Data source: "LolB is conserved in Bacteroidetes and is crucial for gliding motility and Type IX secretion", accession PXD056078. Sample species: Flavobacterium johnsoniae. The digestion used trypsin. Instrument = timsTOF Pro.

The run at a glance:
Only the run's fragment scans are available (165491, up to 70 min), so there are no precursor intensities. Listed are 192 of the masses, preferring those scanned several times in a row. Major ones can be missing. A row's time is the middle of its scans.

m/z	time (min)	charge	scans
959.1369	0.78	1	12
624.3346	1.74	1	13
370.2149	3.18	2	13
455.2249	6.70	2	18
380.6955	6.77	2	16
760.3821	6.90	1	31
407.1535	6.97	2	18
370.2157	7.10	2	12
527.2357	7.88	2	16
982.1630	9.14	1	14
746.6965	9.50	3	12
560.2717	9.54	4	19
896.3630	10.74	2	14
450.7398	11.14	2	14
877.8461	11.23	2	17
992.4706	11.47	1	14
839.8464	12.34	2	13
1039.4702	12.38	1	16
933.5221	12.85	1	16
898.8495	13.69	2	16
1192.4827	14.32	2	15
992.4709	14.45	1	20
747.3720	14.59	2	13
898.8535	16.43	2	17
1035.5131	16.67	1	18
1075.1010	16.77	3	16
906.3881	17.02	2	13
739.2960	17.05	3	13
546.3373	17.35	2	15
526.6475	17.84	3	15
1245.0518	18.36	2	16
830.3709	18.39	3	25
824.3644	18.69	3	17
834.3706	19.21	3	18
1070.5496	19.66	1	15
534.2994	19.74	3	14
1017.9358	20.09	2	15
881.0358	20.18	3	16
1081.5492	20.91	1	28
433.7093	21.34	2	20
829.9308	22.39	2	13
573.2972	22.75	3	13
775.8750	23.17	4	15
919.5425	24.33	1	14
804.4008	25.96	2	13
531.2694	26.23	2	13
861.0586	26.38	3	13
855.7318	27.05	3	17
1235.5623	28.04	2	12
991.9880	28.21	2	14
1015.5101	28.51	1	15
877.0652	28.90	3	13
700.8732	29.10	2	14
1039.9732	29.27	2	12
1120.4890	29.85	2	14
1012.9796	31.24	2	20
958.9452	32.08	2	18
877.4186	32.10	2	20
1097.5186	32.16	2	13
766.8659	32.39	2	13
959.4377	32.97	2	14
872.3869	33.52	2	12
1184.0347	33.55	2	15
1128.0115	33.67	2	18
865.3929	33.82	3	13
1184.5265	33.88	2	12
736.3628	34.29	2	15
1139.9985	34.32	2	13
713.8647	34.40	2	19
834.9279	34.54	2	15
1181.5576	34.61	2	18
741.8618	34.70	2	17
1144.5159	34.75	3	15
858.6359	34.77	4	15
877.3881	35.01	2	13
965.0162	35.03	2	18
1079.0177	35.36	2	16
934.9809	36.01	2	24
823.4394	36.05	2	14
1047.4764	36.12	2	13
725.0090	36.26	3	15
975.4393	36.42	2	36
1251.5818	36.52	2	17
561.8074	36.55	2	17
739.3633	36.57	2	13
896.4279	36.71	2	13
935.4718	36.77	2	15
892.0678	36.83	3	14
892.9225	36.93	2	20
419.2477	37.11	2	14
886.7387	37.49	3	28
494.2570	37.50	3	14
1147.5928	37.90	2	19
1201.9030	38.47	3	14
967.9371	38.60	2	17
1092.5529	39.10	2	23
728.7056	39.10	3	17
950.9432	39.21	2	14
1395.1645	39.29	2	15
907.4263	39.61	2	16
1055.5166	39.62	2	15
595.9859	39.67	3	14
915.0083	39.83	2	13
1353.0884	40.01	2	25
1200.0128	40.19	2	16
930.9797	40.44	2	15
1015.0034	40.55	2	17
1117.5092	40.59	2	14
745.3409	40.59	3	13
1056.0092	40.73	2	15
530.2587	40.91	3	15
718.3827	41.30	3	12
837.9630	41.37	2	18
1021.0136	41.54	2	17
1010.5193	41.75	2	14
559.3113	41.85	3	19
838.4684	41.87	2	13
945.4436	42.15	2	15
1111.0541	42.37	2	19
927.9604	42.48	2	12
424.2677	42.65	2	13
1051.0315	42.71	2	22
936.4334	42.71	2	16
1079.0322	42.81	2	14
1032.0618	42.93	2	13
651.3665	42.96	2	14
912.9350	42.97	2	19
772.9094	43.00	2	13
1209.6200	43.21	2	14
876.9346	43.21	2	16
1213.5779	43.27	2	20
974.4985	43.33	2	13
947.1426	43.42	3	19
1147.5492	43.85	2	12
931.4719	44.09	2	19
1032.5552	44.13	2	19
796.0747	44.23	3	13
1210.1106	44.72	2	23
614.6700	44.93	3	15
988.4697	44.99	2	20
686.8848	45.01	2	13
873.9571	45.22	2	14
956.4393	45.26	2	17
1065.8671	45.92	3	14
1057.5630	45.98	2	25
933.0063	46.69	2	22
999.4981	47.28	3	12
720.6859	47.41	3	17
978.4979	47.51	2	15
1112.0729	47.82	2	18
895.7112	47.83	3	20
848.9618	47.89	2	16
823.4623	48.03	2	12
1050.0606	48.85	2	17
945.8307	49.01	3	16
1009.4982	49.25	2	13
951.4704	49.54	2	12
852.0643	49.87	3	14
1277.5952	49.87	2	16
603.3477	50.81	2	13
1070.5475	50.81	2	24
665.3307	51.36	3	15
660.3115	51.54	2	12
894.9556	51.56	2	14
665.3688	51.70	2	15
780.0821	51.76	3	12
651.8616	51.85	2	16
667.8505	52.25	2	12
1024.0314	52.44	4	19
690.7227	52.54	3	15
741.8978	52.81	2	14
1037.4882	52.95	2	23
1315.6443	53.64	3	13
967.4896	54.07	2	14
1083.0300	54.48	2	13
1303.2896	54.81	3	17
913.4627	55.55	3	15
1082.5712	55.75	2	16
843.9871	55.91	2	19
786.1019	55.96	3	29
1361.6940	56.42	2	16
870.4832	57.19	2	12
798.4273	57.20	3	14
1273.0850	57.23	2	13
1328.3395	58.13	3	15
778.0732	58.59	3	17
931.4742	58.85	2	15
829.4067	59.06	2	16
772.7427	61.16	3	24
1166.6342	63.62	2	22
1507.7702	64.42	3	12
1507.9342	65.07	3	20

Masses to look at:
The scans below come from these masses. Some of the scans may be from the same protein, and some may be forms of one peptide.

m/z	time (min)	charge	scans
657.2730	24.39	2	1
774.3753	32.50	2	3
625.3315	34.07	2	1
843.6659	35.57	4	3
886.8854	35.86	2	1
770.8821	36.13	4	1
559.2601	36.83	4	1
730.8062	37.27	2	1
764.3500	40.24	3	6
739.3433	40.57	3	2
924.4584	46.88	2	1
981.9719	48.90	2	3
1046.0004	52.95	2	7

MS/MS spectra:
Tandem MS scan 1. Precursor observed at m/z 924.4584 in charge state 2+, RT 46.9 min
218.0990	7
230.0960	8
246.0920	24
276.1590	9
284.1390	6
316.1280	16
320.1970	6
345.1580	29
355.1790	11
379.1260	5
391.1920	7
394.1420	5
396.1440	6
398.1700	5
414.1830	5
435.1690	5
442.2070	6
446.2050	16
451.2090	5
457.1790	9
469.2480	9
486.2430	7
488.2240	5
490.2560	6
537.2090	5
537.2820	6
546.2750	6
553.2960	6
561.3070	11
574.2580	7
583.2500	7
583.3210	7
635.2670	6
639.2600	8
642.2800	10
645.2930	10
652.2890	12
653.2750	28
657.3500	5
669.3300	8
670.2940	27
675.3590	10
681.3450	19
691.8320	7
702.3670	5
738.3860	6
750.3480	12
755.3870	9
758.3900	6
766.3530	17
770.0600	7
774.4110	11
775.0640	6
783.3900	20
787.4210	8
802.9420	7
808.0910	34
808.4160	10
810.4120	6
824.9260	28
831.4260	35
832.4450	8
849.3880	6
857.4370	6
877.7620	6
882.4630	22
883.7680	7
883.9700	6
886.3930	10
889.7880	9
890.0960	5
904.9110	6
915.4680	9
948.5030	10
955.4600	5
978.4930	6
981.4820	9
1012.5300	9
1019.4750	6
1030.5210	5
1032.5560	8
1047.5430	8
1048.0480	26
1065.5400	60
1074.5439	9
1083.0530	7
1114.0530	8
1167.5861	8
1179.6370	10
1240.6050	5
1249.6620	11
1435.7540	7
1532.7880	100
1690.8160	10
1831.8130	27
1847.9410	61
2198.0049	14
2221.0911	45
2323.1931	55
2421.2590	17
Peak annotations:
* 391.19 = y3 +DTR
* 490.26 = y4 +V
* 561.31 = y5 +A
* 774.41 = y7 +VN
* 831.43 = y8 +G
* 978.49 = y9 +F
* 1065.54 = y10 +S
* 1249.66 = y12 +AI
* 1435.75 = y13 +W
* 1532.79 = y14 +P
* 316.13 = b3 +SNN
* 670.29 = b6 +PWA
* 783.39 = b7 +I
* 758.39 = y14-NH3++
* 396.14 = b4-NH3
* 652.29 = b6-H2O
* 653.28 = b6-NH3
* 766.35 = b7-NH3
* 755.39 = a7
* 915.47 = precursor-H2O++
* 355.18 = internal PWA
* 702.37 = internal PWAISF
Peptide matches:
1. SNNPWAISFGVNAVDTR (confident)
Protein: OmpA/MotB domain protein (Fjoh_0697, A5FM39)

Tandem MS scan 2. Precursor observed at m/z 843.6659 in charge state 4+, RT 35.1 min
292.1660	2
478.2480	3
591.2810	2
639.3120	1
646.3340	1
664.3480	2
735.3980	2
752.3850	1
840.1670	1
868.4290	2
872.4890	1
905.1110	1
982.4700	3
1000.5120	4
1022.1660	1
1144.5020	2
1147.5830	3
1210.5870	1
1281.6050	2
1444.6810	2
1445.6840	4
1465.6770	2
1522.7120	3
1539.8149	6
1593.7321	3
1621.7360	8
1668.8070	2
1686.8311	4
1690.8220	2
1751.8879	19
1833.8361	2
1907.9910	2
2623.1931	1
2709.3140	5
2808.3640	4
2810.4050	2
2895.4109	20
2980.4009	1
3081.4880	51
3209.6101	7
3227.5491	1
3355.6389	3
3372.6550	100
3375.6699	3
Peak annotations:
* 872.49 = y8
* 1539.81 = y14
* 1751.89 = y16 +PD
* 1907.99 = y18 +GV
* 292.17 = b2 +YK
* 664.35 = b5 +W[Oxidation]AV
* 646.33 = b5-H2O
Peptide matches:
1. YKW[Oxidation]AVSGDRQDAAGVPDAPSHFQHTAGLVFK (doubtful)
Protein: a variant or close relative of OmpA/MotB domain protein (Fjoh_0697, A5FM39), if the peptide is right

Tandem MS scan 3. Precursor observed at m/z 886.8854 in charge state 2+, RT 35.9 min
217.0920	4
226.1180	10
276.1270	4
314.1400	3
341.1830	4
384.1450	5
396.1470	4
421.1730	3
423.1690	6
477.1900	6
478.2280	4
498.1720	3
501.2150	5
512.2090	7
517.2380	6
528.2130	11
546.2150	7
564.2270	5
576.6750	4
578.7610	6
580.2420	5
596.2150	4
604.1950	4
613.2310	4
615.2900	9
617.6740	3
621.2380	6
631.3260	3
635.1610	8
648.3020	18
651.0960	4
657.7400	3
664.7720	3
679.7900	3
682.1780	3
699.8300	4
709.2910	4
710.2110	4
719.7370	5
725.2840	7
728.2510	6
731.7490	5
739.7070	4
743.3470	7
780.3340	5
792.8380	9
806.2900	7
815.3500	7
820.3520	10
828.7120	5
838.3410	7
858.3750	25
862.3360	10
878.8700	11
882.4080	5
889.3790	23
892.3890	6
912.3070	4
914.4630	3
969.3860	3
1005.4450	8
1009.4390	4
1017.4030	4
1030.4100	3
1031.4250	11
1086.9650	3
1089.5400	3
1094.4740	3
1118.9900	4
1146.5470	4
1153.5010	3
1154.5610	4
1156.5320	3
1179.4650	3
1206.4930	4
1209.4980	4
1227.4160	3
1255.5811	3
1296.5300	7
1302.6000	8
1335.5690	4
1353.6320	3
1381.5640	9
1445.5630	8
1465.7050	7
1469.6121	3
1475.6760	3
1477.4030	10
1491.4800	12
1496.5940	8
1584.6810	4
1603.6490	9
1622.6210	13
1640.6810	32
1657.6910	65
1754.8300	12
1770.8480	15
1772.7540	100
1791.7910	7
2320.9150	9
Peak annotations:
* 478.23 = y4
* 615.29 = y5 +H
* 743.35 = y6 +Q
* 858.38 = y7 +D
* 1005.45 = y8 +F
* 1584.68 = y15
* 792.84 = y15++
* 477.19 = b6
* 564.23 = b7 +S
* 1030.41 = b11
* 1657.69 = b16
* 226.12 = y2-H2O
* 314.14 = y3-NH3
* 1335.57 = y12-H2O
* 546.22 = b7-H2O
* 1640.68 = b16-NH3
* 820.35 = b16-H2O++
* 1772.75 = precursor
Peptide matches:
1. TSSGSGSGFFDQHFSQP (confident)
Protein: OmpA/MotB domain protein (Fjoh_0697, A5FM39)

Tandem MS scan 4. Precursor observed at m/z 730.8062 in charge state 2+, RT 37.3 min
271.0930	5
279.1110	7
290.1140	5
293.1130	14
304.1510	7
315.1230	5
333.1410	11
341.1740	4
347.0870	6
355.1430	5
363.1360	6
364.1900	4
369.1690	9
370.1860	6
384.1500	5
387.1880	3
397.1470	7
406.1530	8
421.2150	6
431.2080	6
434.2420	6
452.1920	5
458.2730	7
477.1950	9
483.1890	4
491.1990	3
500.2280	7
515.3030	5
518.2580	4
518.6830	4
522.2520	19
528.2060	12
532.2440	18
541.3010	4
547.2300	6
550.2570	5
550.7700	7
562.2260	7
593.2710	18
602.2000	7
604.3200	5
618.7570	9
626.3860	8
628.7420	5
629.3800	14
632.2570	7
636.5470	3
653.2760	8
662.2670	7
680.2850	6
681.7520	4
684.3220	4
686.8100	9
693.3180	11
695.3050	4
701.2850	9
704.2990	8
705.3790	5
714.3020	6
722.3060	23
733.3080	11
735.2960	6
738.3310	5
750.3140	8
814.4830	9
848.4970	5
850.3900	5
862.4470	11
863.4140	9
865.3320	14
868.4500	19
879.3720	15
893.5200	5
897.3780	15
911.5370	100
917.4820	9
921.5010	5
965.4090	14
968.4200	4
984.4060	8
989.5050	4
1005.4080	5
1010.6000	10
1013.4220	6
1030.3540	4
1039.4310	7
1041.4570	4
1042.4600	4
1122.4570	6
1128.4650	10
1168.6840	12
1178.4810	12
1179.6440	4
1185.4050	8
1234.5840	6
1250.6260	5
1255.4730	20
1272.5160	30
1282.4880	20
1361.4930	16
Peak annotations:
* 431.21 = y3 +QHF
* 897.38 = y7
* 984.41 = y8 +S
* 1041.46 = y9 +G
* 1128.47 = y10 +S
* 1272.52 = y12 +SG
* 680.29 = y13++ +S
* 333.14 = b4
* 477.20 = b6 +SG
* 879.37 = y7-H2O
* 750.31 = b9-H2O
* 722.31 = precursor-NH3++
* 1042.46 = y9 M+1
Peptide matches:
1. TSSGSGSGFFDQHF (confident)
Protein: OmpA/MotB domain protein (Fjoh_0697, A5FM39)

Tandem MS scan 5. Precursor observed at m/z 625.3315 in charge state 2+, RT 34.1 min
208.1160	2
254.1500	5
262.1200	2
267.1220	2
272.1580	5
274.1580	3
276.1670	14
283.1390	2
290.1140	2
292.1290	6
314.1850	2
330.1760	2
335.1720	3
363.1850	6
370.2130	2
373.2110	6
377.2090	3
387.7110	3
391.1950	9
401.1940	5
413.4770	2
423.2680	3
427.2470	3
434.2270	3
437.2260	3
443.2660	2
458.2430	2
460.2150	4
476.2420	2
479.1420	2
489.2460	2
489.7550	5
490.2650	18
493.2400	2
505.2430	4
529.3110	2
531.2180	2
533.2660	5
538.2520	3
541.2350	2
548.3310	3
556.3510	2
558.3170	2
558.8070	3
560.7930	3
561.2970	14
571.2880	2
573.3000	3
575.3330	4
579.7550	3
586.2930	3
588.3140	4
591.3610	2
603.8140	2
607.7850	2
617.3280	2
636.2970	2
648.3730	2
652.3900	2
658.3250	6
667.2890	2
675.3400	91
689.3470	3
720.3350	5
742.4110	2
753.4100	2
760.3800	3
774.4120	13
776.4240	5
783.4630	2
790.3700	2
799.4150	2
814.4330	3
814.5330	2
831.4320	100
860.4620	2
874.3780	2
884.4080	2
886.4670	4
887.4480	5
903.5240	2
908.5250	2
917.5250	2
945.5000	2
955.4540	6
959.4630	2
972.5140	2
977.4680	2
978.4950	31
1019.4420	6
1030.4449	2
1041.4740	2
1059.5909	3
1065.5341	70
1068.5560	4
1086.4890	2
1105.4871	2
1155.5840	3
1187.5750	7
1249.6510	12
Relative to scan 1, this peptide measures about 598.25 Da lighter. Recurring here: that scan's y3, y4, y5, y7, y8, y9 and y10.
Peak annotations:
* 276.17 = y2 +TR
* 391.20 = y3 +D
* 490.27 = y4 +V
* 561.30 = y5 +A
* 675.34 = y6 +N
* 774.41 = y7 +V
* 387.71 = y7++
* 831.43 = y8 +G
* 978.50 = y9 +F
* 489.76 = y9++
* 1065.53 = y10 +S
* 533.27 = y10++
* 272.16 = b3 +AIS
* 476.24 = b5 +FG
* 658.33 = y6-NH3
* 254.15 = b3-H2O
* 458.24 = b5-H2O
* 1249.65 = precursor
* 292.13 = internal SFG
Peptide matches:
1. AISFGVNAVDTR (confident)
Protein: OmpA/MotB domain protein (Fjoh_0697, A5FM39)

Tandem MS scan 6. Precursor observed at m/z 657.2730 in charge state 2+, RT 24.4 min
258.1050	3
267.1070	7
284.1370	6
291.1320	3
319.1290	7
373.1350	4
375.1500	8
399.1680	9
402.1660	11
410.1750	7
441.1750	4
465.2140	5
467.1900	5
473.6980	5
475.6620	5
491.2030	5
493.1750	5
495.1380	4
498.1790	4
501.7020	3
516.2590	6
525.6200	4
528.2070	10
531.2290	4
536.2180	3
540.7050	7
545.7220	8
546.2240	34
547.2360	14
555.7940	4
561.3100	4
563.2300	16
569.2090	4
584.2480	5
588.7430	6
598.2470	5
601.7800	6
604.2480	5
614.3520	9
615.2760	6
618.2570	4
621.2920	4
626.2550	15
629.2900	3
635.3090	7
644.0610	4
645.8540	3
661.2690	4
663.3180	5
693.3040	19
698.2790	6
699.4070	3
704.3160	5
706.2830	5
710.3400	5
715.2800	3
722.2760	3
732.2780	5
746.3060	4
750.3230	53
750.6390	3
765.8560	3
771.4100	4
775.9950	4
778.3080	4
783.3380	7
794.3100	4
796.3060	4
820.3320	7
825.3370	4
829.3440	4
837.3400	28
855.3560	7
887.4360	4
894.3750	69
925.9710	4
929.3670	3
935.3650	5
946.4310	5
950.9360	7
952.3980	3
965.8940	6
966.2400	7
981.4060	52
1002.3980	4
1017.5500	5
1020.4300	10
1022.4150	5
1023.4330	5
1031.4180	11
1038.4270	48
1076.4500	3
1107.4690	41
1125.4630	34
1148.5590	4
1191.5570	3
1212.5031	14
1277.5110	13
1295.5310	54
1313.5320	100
Compared with scan 4, the neutral mass is about 147.07 Da lighter. Moved by the same mass: scan 4's y3 to 284.14 (y2 here), y7 to 750.32 (y6 here), y8 to 837.34 (y7 here), y9 to 894.38 (y8 here), y10 to 981.41 (y9 here).
Peak annotations:
* 284.14 = y2 +QH
* 399.17 = y3 +D
* 546.22 = y4 +F
* 693.30 = y5 +F
* 750.32 = y6 +G
* 837.34 = y7 +S
* 894.38 = y8 +G
* 981.41 = y9 +S
* 491.20 = y9++
* 1038.43 = y10 +G
* 1125.46 = y11 +S
* 563.23 = y11++
* 1212.50 = y12 +S
* 267.11 = y2-NH3
* 820.33 = y7-NH3
* 410.18 = y7-H2O++
* 1020.43 = y10-H2O
* 1107.47 = y11-H2O
* 598.25 = y12-NH3++
* 258.11 = b3-H2O
* 402.17 = b5-H2O
* 1313.53 = precursor
* 467.19 = internal GFFD
Peptide matches:
1. TSSGSGSGFFDQH (confident)
Protein: OmpA/MotB domain protein (Fjoh_0697, A5FM39)

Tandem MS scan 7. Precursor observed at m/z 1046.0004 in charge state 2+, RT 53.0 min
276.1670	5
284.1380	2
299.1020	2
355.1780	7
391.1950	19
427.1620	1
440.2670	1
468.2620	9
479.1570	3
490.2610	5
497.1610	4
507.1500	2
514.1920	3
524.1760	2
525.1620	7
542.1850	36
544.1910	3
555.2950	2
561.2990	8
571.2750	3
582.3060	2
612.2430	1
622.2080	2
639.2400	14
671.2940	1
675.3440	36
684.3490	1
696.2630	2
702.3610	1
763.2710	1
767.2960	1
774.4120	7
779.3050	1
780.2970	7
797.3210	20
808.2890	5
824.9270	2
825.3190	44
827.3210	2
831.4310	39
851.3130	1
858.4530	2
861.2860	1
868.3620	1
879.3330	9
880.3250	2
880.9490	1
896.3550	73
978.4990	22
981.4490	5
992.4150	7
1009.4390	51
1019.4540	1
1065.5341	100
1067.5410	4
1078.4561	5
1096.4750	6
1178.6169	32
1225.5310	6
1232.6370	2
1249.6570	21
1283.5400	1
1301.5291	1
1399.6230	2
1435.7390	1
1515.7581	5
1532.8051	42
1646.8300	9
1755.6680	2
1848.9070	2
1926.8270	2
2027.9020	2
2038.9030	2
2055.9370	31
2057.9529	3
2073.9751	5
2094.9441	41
Relative to scan 1, this peptide measures about 243.08 Da heavier. The peaks in common include that scan's y5, y7, y8, y9, y10, y12, y13 and y14.
Peak annotations:
* 276.17 = y2 +TR
* 391.20 = y3 +D
* 490.26 = y4 +V
* 561.30 = y5 +A
* 675.34 = y6 +N
* 774.41 = y7 +V
* 831.43 = y8 +G
* 978.50 = y9 +F
* 1065.53 = y10 +S
* 1178.62 = y11 +I
* 1249.66 = y12 +A
* 1435.74 = y13 +W
* 1532.81 = y14 +P
* 1646.83 = y15 +N
* 880.95 = y16++ +N
* 1232.64 = y12-NH3
* 1515.76 = y14-NH3
* 427.16 = b4-H2O
* 542.19 = b5-NH3
* 639.24 = b6-NH3
* 825.32 = b7-NH3
* 896.36 = b8-NH3
* 1009.44 = b9-NH3
* 1096.48 = b10-NH3
* 1399.62 = b13-NH3
* 284.14 = internal PW
* 355.18 = internal PWA
* 468.26 = internal PWAI
* 555.30 = internal PWAIS
* 702.36 = internal PWAISF
Peptide matches:
1. QDSNNPWAISFGVNAVDTR (confident)
Protein: OmpA/MotB domain protein (Fjoh_0697, A5FM39)

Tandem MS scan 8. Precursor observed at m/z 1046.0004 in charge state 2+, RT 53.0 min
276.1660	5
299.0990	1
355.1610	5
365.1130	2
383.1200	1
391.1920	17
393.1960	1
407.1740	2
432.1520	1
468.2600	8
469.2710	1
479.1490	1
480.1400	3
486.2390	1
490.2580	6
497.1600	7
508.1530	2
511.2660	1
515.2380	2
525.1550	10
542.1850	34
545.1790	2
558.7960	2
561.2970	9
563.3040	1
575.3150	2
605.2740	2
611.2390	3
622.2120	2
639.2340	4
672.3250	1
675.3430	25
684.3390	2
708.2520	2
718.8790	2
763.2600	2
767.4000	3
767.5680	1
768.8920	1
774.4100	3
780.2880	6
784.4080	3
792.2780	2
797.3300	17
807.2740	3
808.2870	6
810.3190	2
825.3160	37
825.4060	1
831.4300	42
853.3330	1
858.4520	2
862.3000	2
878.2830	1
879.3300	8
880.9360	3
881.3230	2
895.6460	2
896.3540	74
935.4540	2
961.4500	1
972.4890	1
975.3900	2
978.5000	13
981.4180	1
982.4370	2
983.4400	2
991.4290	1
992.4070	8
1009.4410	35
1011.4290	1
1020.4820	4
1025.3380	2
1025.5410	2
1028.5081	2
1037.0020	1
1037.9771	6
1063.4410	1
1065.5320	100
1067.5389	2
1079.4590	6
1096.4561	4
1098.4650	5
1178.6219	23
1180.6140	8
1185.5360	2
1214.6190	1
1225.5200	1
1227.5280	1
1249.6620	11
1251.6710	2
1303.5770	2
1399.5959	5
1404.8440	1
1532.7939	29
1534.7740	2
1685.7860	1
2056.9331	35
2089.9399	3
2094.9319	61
The same precursor as scan 7 and at about the same time. Shared peaks include that scan's y7, y8, y9, y10, y11, y12, y14 and y16++.
Peak annotations:
* 276.17 = y2 +TR
* 391.19 = y3 +D
* 490.26 = y4 +V
* 561.30 = y5 +A
* 675.34 = y6 +N
* 774.41 = y7 +V
* 831.43 = y8 +G
* 978.50 = y9 +F
* 1065.53 = y10 +S
* 1178.62 = y11 +I
* 1249.66 = y12 +A
* 1532.79 = y14 +PW
* 880.94 = y16++ +NN
* 542.19 = b5-NH3
* 639.23 = b6-NH3
* 825.32 = b7-NH3
* 896.35 = b8-NH3
* 1009.44 = b9-NH3
* 1096.46 = b10-NH3
* 1037.00 = precursor-H2O++
* 468.26 = internal PWAI
Peptide matches:
1. QDSNNPWAISFGVNAVDTR (confident)
Protein: OmpA/MotB domain protein (Fjoh_0697, A5FM39)

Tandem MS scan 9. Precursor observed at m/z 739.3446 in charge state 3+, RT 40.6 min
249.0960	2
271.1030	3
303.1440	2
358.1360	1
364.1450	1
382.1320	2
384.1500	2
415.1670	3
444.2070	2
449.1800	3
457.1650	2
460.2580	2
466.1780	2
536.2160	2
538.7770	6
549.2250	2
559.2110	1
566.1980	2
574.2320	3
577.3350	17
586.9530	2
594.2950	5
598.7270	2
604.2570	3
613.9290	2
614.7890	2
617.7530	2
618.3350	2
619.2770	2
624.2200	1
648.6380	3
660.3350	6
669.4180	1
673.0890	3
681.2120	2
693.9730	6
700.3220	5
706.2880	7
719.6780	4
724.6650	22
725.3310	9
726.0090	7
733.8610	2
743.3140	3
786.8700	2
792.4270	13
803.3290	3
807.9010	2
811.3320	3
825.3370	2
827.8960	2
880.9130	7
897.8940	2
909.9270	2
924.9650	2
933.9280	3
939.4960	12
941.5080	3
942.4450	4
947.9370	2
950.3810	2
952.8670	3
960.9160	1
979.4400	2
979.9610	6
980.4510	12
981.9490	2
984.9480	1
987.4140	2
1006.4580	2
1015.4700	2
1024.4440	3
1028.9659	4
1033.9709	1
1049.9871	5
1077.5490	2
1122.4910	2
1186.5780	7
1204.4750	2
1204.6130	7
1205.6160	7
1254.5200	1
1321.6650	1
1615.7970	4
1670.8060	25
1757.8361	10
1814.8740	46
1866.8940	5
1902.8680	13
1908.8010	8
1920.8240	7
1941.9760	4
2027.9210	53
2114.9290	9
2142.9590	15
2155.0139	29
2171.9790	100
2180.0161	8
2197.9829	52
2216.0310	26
Peak annotations:
* 577.34 = y5
* 792.43 = y7 +SQ
* 939.50 = y8 +F
* 538.78 = y9++ +H
* 1204.61 = y10 +Q
* 733.86 = y12++ +FD
* 1670.81 = y14 +GF
* 1757.84 = y15 +S
* 1814.87 = y16 +G
* 979.96 = y18++ +GS
* 594.30 = y10-NH3++
* 942.45 = y17-H2O++
* 2027.92 = y19-H2O
* 384.15 = b5-H2O
* 811.33 = b16-H2O++
* 1205.62 = y10 M+1
Peptide matches:
1. T[Dehydrated]SSGSGSGFFDQHFSQPFSVK (doubtful)
2. TSS[Dehydrated]GSGSGFFDQHFSQPFSVK (doubtful)
3. TSSGS[Dehydrated]GSGFFDQHFSQPFSVK (doubtful)
4. TS[Dehydrated]SGSGSGFFDQHFSQPFSVK (doubtful)
Localization is not certain.
Protein: OmpA/MotB domain protein (Fjoh_0697, A5FM39)

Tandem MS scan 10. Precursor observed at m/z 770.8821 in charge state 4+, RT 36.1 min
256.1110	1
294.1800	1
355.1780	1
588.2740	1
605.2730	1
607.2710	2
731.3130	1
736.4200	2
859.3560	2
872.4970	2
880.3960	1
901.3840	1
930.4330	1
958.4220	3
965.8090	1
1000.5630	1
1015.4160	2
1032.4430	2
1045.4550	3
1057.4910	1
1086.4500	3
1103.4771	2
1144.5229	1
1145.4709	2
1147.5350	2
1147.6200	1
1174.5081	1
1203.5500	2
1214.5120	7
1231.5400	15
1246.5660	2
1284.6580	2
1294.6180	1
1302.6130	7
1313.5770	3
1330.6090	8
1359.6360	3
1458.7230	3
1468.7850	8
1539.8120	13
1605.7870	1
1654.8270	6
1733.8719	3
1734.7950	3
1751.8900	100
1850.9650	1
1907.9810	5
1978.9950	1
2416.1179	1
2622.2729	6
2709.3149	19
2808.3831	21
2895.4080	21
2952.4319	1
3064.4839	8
Peak annotations:
* 294.18 = y2 +FK
* 872.50 = y8
* 1000.56 = y9 +Q
* 1147.62 = y10 +F
* 1468.79 = y13 +PSH
* 1539.81 = y14 +A
* 1654.83 = y15 +D
* 1751.89 = y16 +P
* 1850.97 = y17 +V
* 1907.98 = y18 +G
* 1979.00 = y19 +A
* 1733.87 = y16-H2O
* 1302.61 = y25-NH3++
* 256.11 = b2-H2O
* 355.18 = b3-H2O
* 607.27 = b12-NH3++
* 958.42 = b19-H2O++
* 1458.72 = b28-H2O++
* 605.27 = internal PDAPSH
Peptide matches:
1. W[Oxidation]AVSGDRQDAAGVPDAPSHFQHTAGLVFK (doubtful)
Protein: a variant or close relative of OmpA/MotB domain protein (Fjoh_0697, A5FM39), if the peptide is right

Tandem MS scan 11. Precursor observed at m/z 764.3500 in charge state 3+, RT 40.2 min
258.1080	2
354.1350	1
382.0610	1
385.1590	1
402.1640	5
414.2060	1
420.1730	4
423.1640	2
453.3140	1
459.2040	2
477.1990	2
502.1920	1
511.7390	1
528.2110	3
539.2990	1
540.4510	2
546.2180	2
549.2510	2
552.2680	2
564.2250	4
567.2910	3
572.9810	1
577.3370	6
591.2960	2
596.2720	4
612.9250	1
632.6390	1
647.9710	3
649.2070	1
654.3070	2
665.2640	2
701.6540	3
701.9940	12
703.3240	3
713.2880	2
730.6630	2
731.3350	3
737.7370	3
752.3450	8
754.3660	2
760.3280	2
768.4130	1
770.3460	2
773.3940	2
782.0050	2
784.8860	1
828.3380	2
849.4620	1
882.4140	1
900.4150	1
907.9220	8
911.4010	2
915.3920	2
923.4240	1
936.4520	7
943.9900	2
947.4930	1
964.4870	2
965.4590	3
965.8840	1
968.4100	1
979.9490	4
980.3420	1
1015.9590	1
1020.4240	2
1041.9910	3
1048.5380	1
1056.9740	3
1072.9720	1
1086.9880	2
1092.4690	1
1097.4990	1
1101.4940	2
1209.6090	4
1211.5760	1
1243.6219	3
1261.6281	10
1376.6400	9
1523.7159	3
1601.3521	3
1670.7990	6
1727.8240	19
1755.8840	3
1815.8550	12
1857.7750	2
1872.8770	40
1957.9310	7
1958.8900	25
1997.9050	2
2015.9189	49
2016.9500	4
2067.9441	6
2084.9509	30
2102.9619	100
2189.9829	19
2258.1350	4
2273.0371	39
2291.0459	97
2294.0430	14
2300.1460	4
Against scan 3, the neutral mass is about 518.27 Da heavier. Shared peaks include scan 3's b6 and b7. Moved by the same mass: scan 3's y6 to 1261.63 (y10 here), y7 to 1376.64 (y11 here), y8 to 1523.72 (y12 here), y15 to 2102.96 (y19 here).
Peak annotations:
* 577.34 = y5
* 567.29 = y9++
* 1261.63 = y10 +Q
* 1376.64 = y11 +D
* 1523.72 = y12 +F
* 1670.80 = y13 +F
* 1727.82 = y14 +G
* 907.92 = y15++ +S
* 936.45 = y16++ +G
* 1958.89 = y17 +S
* 979.95 = y17++
* 2015.92 = y18 +G
* 2102.96 = y19 +S
* 701.65 = y19+++
* 2189.98 = y20 +S
* 730.66 = y20+++
* 420.17 = b5
* 477.20 = b6 +G
* 564.23 = b7 +S
* 915.39 = b10 +GFF
* 1072.97 = b20++
* 1243.62 = y10-H2O
* 1997.91 = y18-H2O
* 2084.95 = y19-H2O
* 1086.99 = y20-NH3++
* 258.11 = b3-H2O
* 402.16 = b5-H2O
* 546.22 = b7-H2O
* 2291.05 = precursor
Peptide matches:
1. TSSGSGSGFFDQH[Carbamidomethyl]FSQPFSVK (tentative)
Protein: OmpA/MotB domain protein (Fjoh_0697, A5FM39), if the peptide is right

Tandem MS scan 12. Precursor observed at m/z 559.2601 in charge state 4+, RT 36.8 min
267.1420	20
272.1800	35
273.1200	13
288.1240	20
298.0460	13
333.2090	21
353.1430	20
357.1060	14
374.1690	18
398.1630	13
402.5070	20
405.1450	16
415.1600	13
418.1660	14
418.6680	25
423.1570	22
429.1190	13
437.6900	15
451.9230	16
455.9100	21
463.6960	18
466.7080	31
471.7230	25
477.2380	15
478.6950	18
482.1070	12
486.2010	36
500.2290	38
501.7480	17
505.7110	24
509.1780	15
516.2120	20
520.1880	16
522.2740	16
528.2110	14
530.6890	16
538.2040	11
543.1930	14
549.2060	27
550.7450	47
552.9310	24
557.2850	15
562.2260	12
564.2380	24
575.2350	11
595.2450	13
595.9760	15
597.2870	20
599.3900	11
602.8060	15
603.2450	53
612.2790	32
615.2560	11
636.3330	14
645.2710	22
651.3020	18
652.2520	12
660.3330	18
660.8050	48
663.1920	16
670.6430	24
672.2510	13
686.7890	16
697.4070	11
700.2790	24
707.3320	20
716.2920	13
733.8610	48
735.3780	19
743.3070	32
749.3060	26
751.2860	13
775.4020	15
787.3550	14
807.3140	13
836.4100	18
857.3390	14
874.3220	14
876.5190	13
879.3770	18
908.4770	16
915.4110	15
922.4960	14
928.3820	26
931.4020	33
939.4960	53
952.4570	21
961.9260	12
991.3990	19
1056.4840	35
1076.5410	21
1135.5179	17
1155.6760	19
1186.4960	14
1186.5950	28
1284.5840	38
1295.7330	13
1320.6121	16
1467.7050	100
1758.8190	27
Peak annotations:
* 333.21 = y3 +SVK
* 939.50 = y8
* 1076.54 = y9 +H
* 602.81 = y10++ +Q
* 660.33 = y11++ +D
* 733.86 = y12++ +F
* 775.40 = y7-NH3
* 1186.60 = y10-H2O
* 603.25 = b8-H2O
Peptide matches:
1. TSSGSGSGFFDQHFSQPFSVK (fairly confident)
Protein: OmpA/MotB domain protein (Fjoh_0697, A5FM39)

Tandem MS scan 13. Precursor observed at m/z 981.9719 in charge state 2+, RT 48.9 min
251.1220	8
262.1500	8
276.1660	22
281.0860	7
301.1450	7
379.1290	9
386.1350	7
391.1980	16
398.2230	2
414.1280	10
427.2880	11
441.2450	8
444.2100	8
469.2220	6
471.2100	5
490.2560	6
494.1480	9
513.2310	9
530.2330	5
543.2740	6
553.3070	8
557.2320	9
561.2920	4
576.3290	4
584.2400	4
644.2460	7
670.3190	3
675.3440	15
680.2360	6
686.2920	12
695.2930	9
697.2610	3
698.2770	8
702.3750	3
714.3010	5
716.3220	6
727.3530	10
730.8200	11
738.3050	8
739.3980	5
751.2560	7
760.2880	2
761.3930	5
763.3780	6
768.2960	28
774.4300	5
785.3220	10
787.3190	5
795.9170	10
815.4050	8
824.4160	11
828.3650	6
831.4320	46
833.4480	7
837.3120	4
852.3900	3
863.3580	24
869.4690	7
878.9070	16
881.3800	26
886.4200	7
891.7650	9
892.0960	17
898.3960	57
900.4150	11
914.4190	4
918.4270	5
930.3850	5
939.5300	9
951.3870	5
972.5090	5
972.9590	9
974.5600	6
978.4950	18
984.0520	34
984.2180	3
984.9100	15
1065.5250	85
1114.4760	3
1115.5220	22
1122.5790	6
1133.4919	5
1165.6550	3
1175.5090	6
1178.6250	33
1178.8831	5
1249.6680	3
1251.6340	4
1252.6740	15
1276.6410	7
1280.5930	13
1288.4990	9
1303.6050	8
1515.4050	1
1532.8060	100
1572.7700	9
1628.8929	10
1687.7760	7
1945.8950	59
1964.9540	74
Against scan 1, this peptide measures about 115.03 Da heavier. The peaks in common include scan 1's y3, y4, y8, y9, y10, y12 and y14. Moved by the same mass: scan 1's b6 to 785.32 (b7 here).
Peak annotations:
* 276.17 = y2 +TR
* 391.20 = y3 +D
* 490.26 = y4 +V
* 561.29 = y5 +A
* 675.34 = y6 +N
* 831.43 = y8 +GV
* 978.50 = y9 +F
* 1065.53 = y10 +S
* 1178.63 = y11 +I
* 1249.67 = y12 +A
* 1532.81 = y14 +PW
* 785.32 = b7
* 898.40 = b8 +I
* 1572.77 = b15
* 1687.78 = b16 +D
* 815.41 = y15-NH3++
* 414.13 = b4-NH3
* 697.26 = b6-NH3
* 768.30 = b7-NH3
* 881.38 = b8-NH3
* 1114.48 = b10-H2O
* 972.96 = precursor-H2O++
* 469.22 = internal NPWA
Peptide matches:
1. DSNNPWAISFGVNAVDTR (confident)
Protein: OmpA/MotB domain protein (Fjoh_0697, A5FM39)

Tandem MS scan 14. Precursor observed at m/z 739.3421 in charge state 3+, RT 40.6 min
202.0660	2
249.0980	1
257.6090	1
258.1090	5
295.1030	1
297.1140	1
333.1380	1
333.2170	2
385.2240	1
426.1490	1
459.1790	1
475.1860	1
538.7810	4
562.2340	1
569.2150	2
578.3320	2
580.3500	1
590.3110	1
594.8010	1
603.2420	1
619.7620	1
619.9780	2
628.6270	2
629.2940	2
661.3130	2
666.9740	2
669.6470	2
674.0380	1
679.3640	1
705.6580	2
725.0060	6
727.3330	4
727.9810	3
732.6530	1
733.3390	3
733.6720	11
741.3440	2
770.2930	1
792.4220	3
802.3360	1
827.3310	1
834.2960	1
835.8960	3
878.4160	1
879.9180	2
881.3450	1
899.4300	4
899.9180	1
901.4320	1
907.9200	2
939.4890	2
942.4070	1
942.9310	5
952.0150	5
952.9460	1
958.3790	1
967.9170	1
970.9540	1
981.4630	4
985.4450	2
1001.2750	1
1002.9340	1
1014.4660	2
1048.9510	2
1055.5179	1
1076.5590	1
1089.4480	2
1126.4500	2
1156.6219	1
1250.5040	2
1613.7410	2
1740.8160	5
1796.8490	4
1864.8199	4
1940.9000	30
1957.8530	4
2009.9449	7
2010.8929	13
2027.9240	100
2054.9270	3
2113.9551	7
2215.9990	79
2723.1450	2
Compared with scan 12, this peptide measures about 18.01 Da lighter. Shared peaks include scan 12's y3, y8 and y9.
Peak annotations:
* 333.22 = y3 +SVK
* 792.42 = y7
* 939.49 = y8 +F
* 1076.56 = y9 +H
* 538.78 = y9++
* 835.90 = y14++
* 907.92 = y16++ +GS
* 1940.90 = y18 +GS[Dehydrated]
* 970.95 = y18++
* 2027.92 = y19 +S
* 1014.47 = y19++
* 705.66 = y20+++ +S
* 333.14 = b4
* 459.18 = b6 +S[Dehydrated]G
* 603.24 = b8 +SG
* 942.41 = b18++
* 1740.82 = y15-NH3
* 1796.85 = y16-H2O
* 899.43 = y16-NH3++
* 2009.94 = y19-H2O
* 2010.89 = y19-NH3
* 258.11 = b3-H2O
* 733.34 = precursor-H2O+++
* 733.67 = precursor-NH3+++
* 2216.00 = precursor
Peptide matches:
1. TSSGS[Dehydrated]GSGFFDQHFSQPFSVK (leaning)
2. TSSGSGS[Dehydrated]GFFDQHFSQPFSVK (doubtful)
Localization is not certain.
Protein: OmpA/MotB domain protein (Fjoh_0697, A5FM39)

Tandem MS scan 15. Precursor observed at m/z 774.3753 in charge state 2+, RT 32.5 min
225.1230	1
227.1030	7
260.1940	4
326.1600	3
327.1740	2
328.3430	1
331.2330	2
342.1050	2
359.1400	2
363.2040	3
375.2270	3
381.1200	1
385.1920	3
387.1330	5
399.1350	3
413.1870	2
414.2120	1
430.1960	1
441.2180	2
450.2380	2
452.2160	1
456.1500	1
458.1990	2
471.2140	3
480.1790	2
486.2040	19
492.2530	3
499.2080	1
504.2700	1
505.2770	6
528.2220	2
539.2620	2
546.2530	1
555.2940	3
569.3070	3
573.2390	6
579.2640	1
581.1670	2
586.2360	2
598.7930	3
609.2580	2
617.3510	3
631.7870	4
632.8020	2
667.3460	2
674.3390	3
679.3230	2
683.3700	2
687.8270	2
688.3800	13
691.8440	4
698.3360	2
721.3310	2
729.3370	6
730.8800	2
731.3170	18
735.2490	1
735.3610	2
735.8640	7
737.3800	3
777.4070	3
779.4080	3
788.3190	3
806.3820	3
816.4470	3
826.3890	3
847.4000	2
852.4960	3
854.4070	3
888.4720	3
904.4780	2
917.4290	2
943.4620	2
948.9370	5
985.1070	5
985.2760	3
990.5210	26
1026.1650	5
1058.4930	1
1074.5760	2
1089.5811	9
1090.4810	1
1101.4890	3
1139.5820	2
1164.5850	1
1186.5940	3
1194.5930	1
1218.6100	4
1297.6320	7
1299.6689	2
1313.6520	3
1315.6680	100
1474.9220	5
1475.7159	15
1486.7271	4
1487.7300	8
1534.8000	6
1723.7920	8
Peak annotations:
* 260.19 = y2 +LK
* 375.23 = y3 +D
* 504.27 = y4 +E
* 617.35 = y5 +L
* 688.38 = y6 +A
* 904.48 = y8 +SE
* 731.32 = b7
* 1313.65 = y12-NH3
Peptide matches:
1. GC[Carbamidomethyl]PEVTSEALEDLK (fairly confident)
Protein: a variant or close relative of OmpA/MotB domain protein (Fjoh_0697, A5FM39)

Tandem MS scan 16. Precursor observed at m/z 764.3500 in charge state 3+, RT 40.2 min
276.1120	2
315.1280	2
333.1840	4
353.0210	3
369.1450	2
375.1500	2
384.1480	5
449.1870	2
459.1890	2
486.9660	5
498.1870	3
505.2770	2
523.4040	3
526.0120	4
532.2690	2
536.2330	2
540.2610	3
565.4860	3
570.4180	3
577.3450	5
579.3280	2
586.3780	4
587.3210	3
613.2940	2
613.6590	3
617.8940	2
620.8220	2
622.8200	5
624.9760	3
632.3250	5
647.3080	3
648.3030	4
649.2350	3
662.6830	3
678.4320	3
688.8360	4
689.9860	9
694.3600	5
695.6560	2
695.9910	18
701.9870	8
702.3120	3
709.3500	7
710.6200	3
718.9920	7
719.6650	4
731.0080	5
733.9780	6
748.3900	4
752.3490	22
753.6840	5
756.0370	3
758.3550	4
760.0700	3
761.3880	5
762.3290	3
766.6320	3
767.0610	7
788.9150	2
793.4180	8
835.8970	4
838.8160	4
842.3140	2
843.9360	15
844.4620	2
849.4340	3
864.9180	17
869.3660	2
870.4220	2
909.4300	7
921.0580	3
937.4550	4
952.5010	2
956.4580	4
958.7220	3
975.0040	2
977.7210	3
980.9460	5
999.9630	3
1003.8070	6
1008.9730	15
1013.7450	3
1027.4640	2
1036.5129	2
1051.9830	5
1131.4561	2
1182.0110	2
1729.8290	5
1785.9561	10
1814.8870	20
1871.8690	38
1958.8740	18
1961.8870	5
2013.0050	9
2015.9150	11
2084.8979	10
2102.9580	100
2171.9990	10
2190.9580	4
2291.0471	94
Peak annotations:
* 577.35 = y5
* 688.84 = y11++
* 835.90 = y13++ +FF
* 1871.87 = y16 +GSG
* 1958.87 = y17 +S
* 2015.92 = y18 +G
* 2102.96 = y19 +S
* 1051.98 = y19++
* 999.96 = y18-NH3++
* 2172.00 = y20-H2O
* 315.13 = b4-H2O
* 459.19 = b6-H2O
* 758.36 = precursor-H2O+++
* 2291.05 = precursor
Peptide matches:
1. TSSGSGSGFFDQH[Carbamidomethyl]FSQPFSVK (doubtful)
Protein: OmpA/MotB domain protein (Fjoh_0697, A5FM39), if the peptide is right

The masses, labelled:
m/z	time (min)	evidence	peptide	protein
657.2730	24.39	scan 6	TSSGSGSGFFDQH	OmpA/MotB domain protein (A5FM39)
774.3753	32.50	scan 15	GC[Carbamidomethyl]PEVTSEALEDLK	a variant or close relative of OmpA/MotB domain protein (A5FM39)
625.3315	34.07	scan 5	AISFGVNAVDTR	OmpA/MotB domain protein (A5FM39)
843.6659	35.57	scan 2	YKW[Oxidation]AVSGDRQDAAGVPDAPSHFQHTAGLVFK (only a guess)	a variant or close relative of OmpA/MotB domain protein (A5FM39), if the peptide is right
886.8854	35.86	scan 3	TSSGSGSGFFDQHFSQP	OmpA/MotB domain protein (A5FM39)
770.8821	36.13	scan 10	W[Oxidation]AVSGDRQDAAGVPDAPSHFQHTAGLVFK (only a guess)	a variant or close relative of OmpA/MotB domain protein (A5FM39), if the peptide is right
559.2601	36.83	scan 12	TSSGSGSGFFDQHFSQPFSVK	OmpA/MotB domain protein (A5FM39)
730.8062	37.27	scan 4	TSSGSGSGFFDQHF	OmpA/MotB domain protein (A5FM39)
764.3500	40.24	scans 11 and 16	TSSGSGSGFFDQH[Carbamidomethyl]FSQPFSVK (uncertain)	OmpA/MotB domain protein (A5FM39), if the peptide is right
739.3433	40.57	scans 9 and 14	TSSGS[Dehydrated]GSGFFDQHFSQPFSVK (site uncertain)	OmpA/MotB domain protein (A5FM39)
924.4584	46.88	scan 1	SNNPWAISFGVNAVDTR	OmpA/MotB domain protein (A5FM39)
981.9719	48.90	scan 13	DSNNPWAISFGVNAVDTR	OmpA/MotB domain protein (A5FM39)
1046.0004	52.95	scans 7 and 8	QDSNNPWAISFGVNAVDTR	OmpA/MotB domain protein (A5FM39)

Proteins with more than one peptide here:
- Scans 1, 3, 4, 5, 6, 7, 8, 9, 12, 13, 14 and 15: 9 peptides of OmpA/MotB domain protein (Fjoh_0697, A5FM39) or of its close relatives. Scans 2, 10, 11 and 16 may belong here too.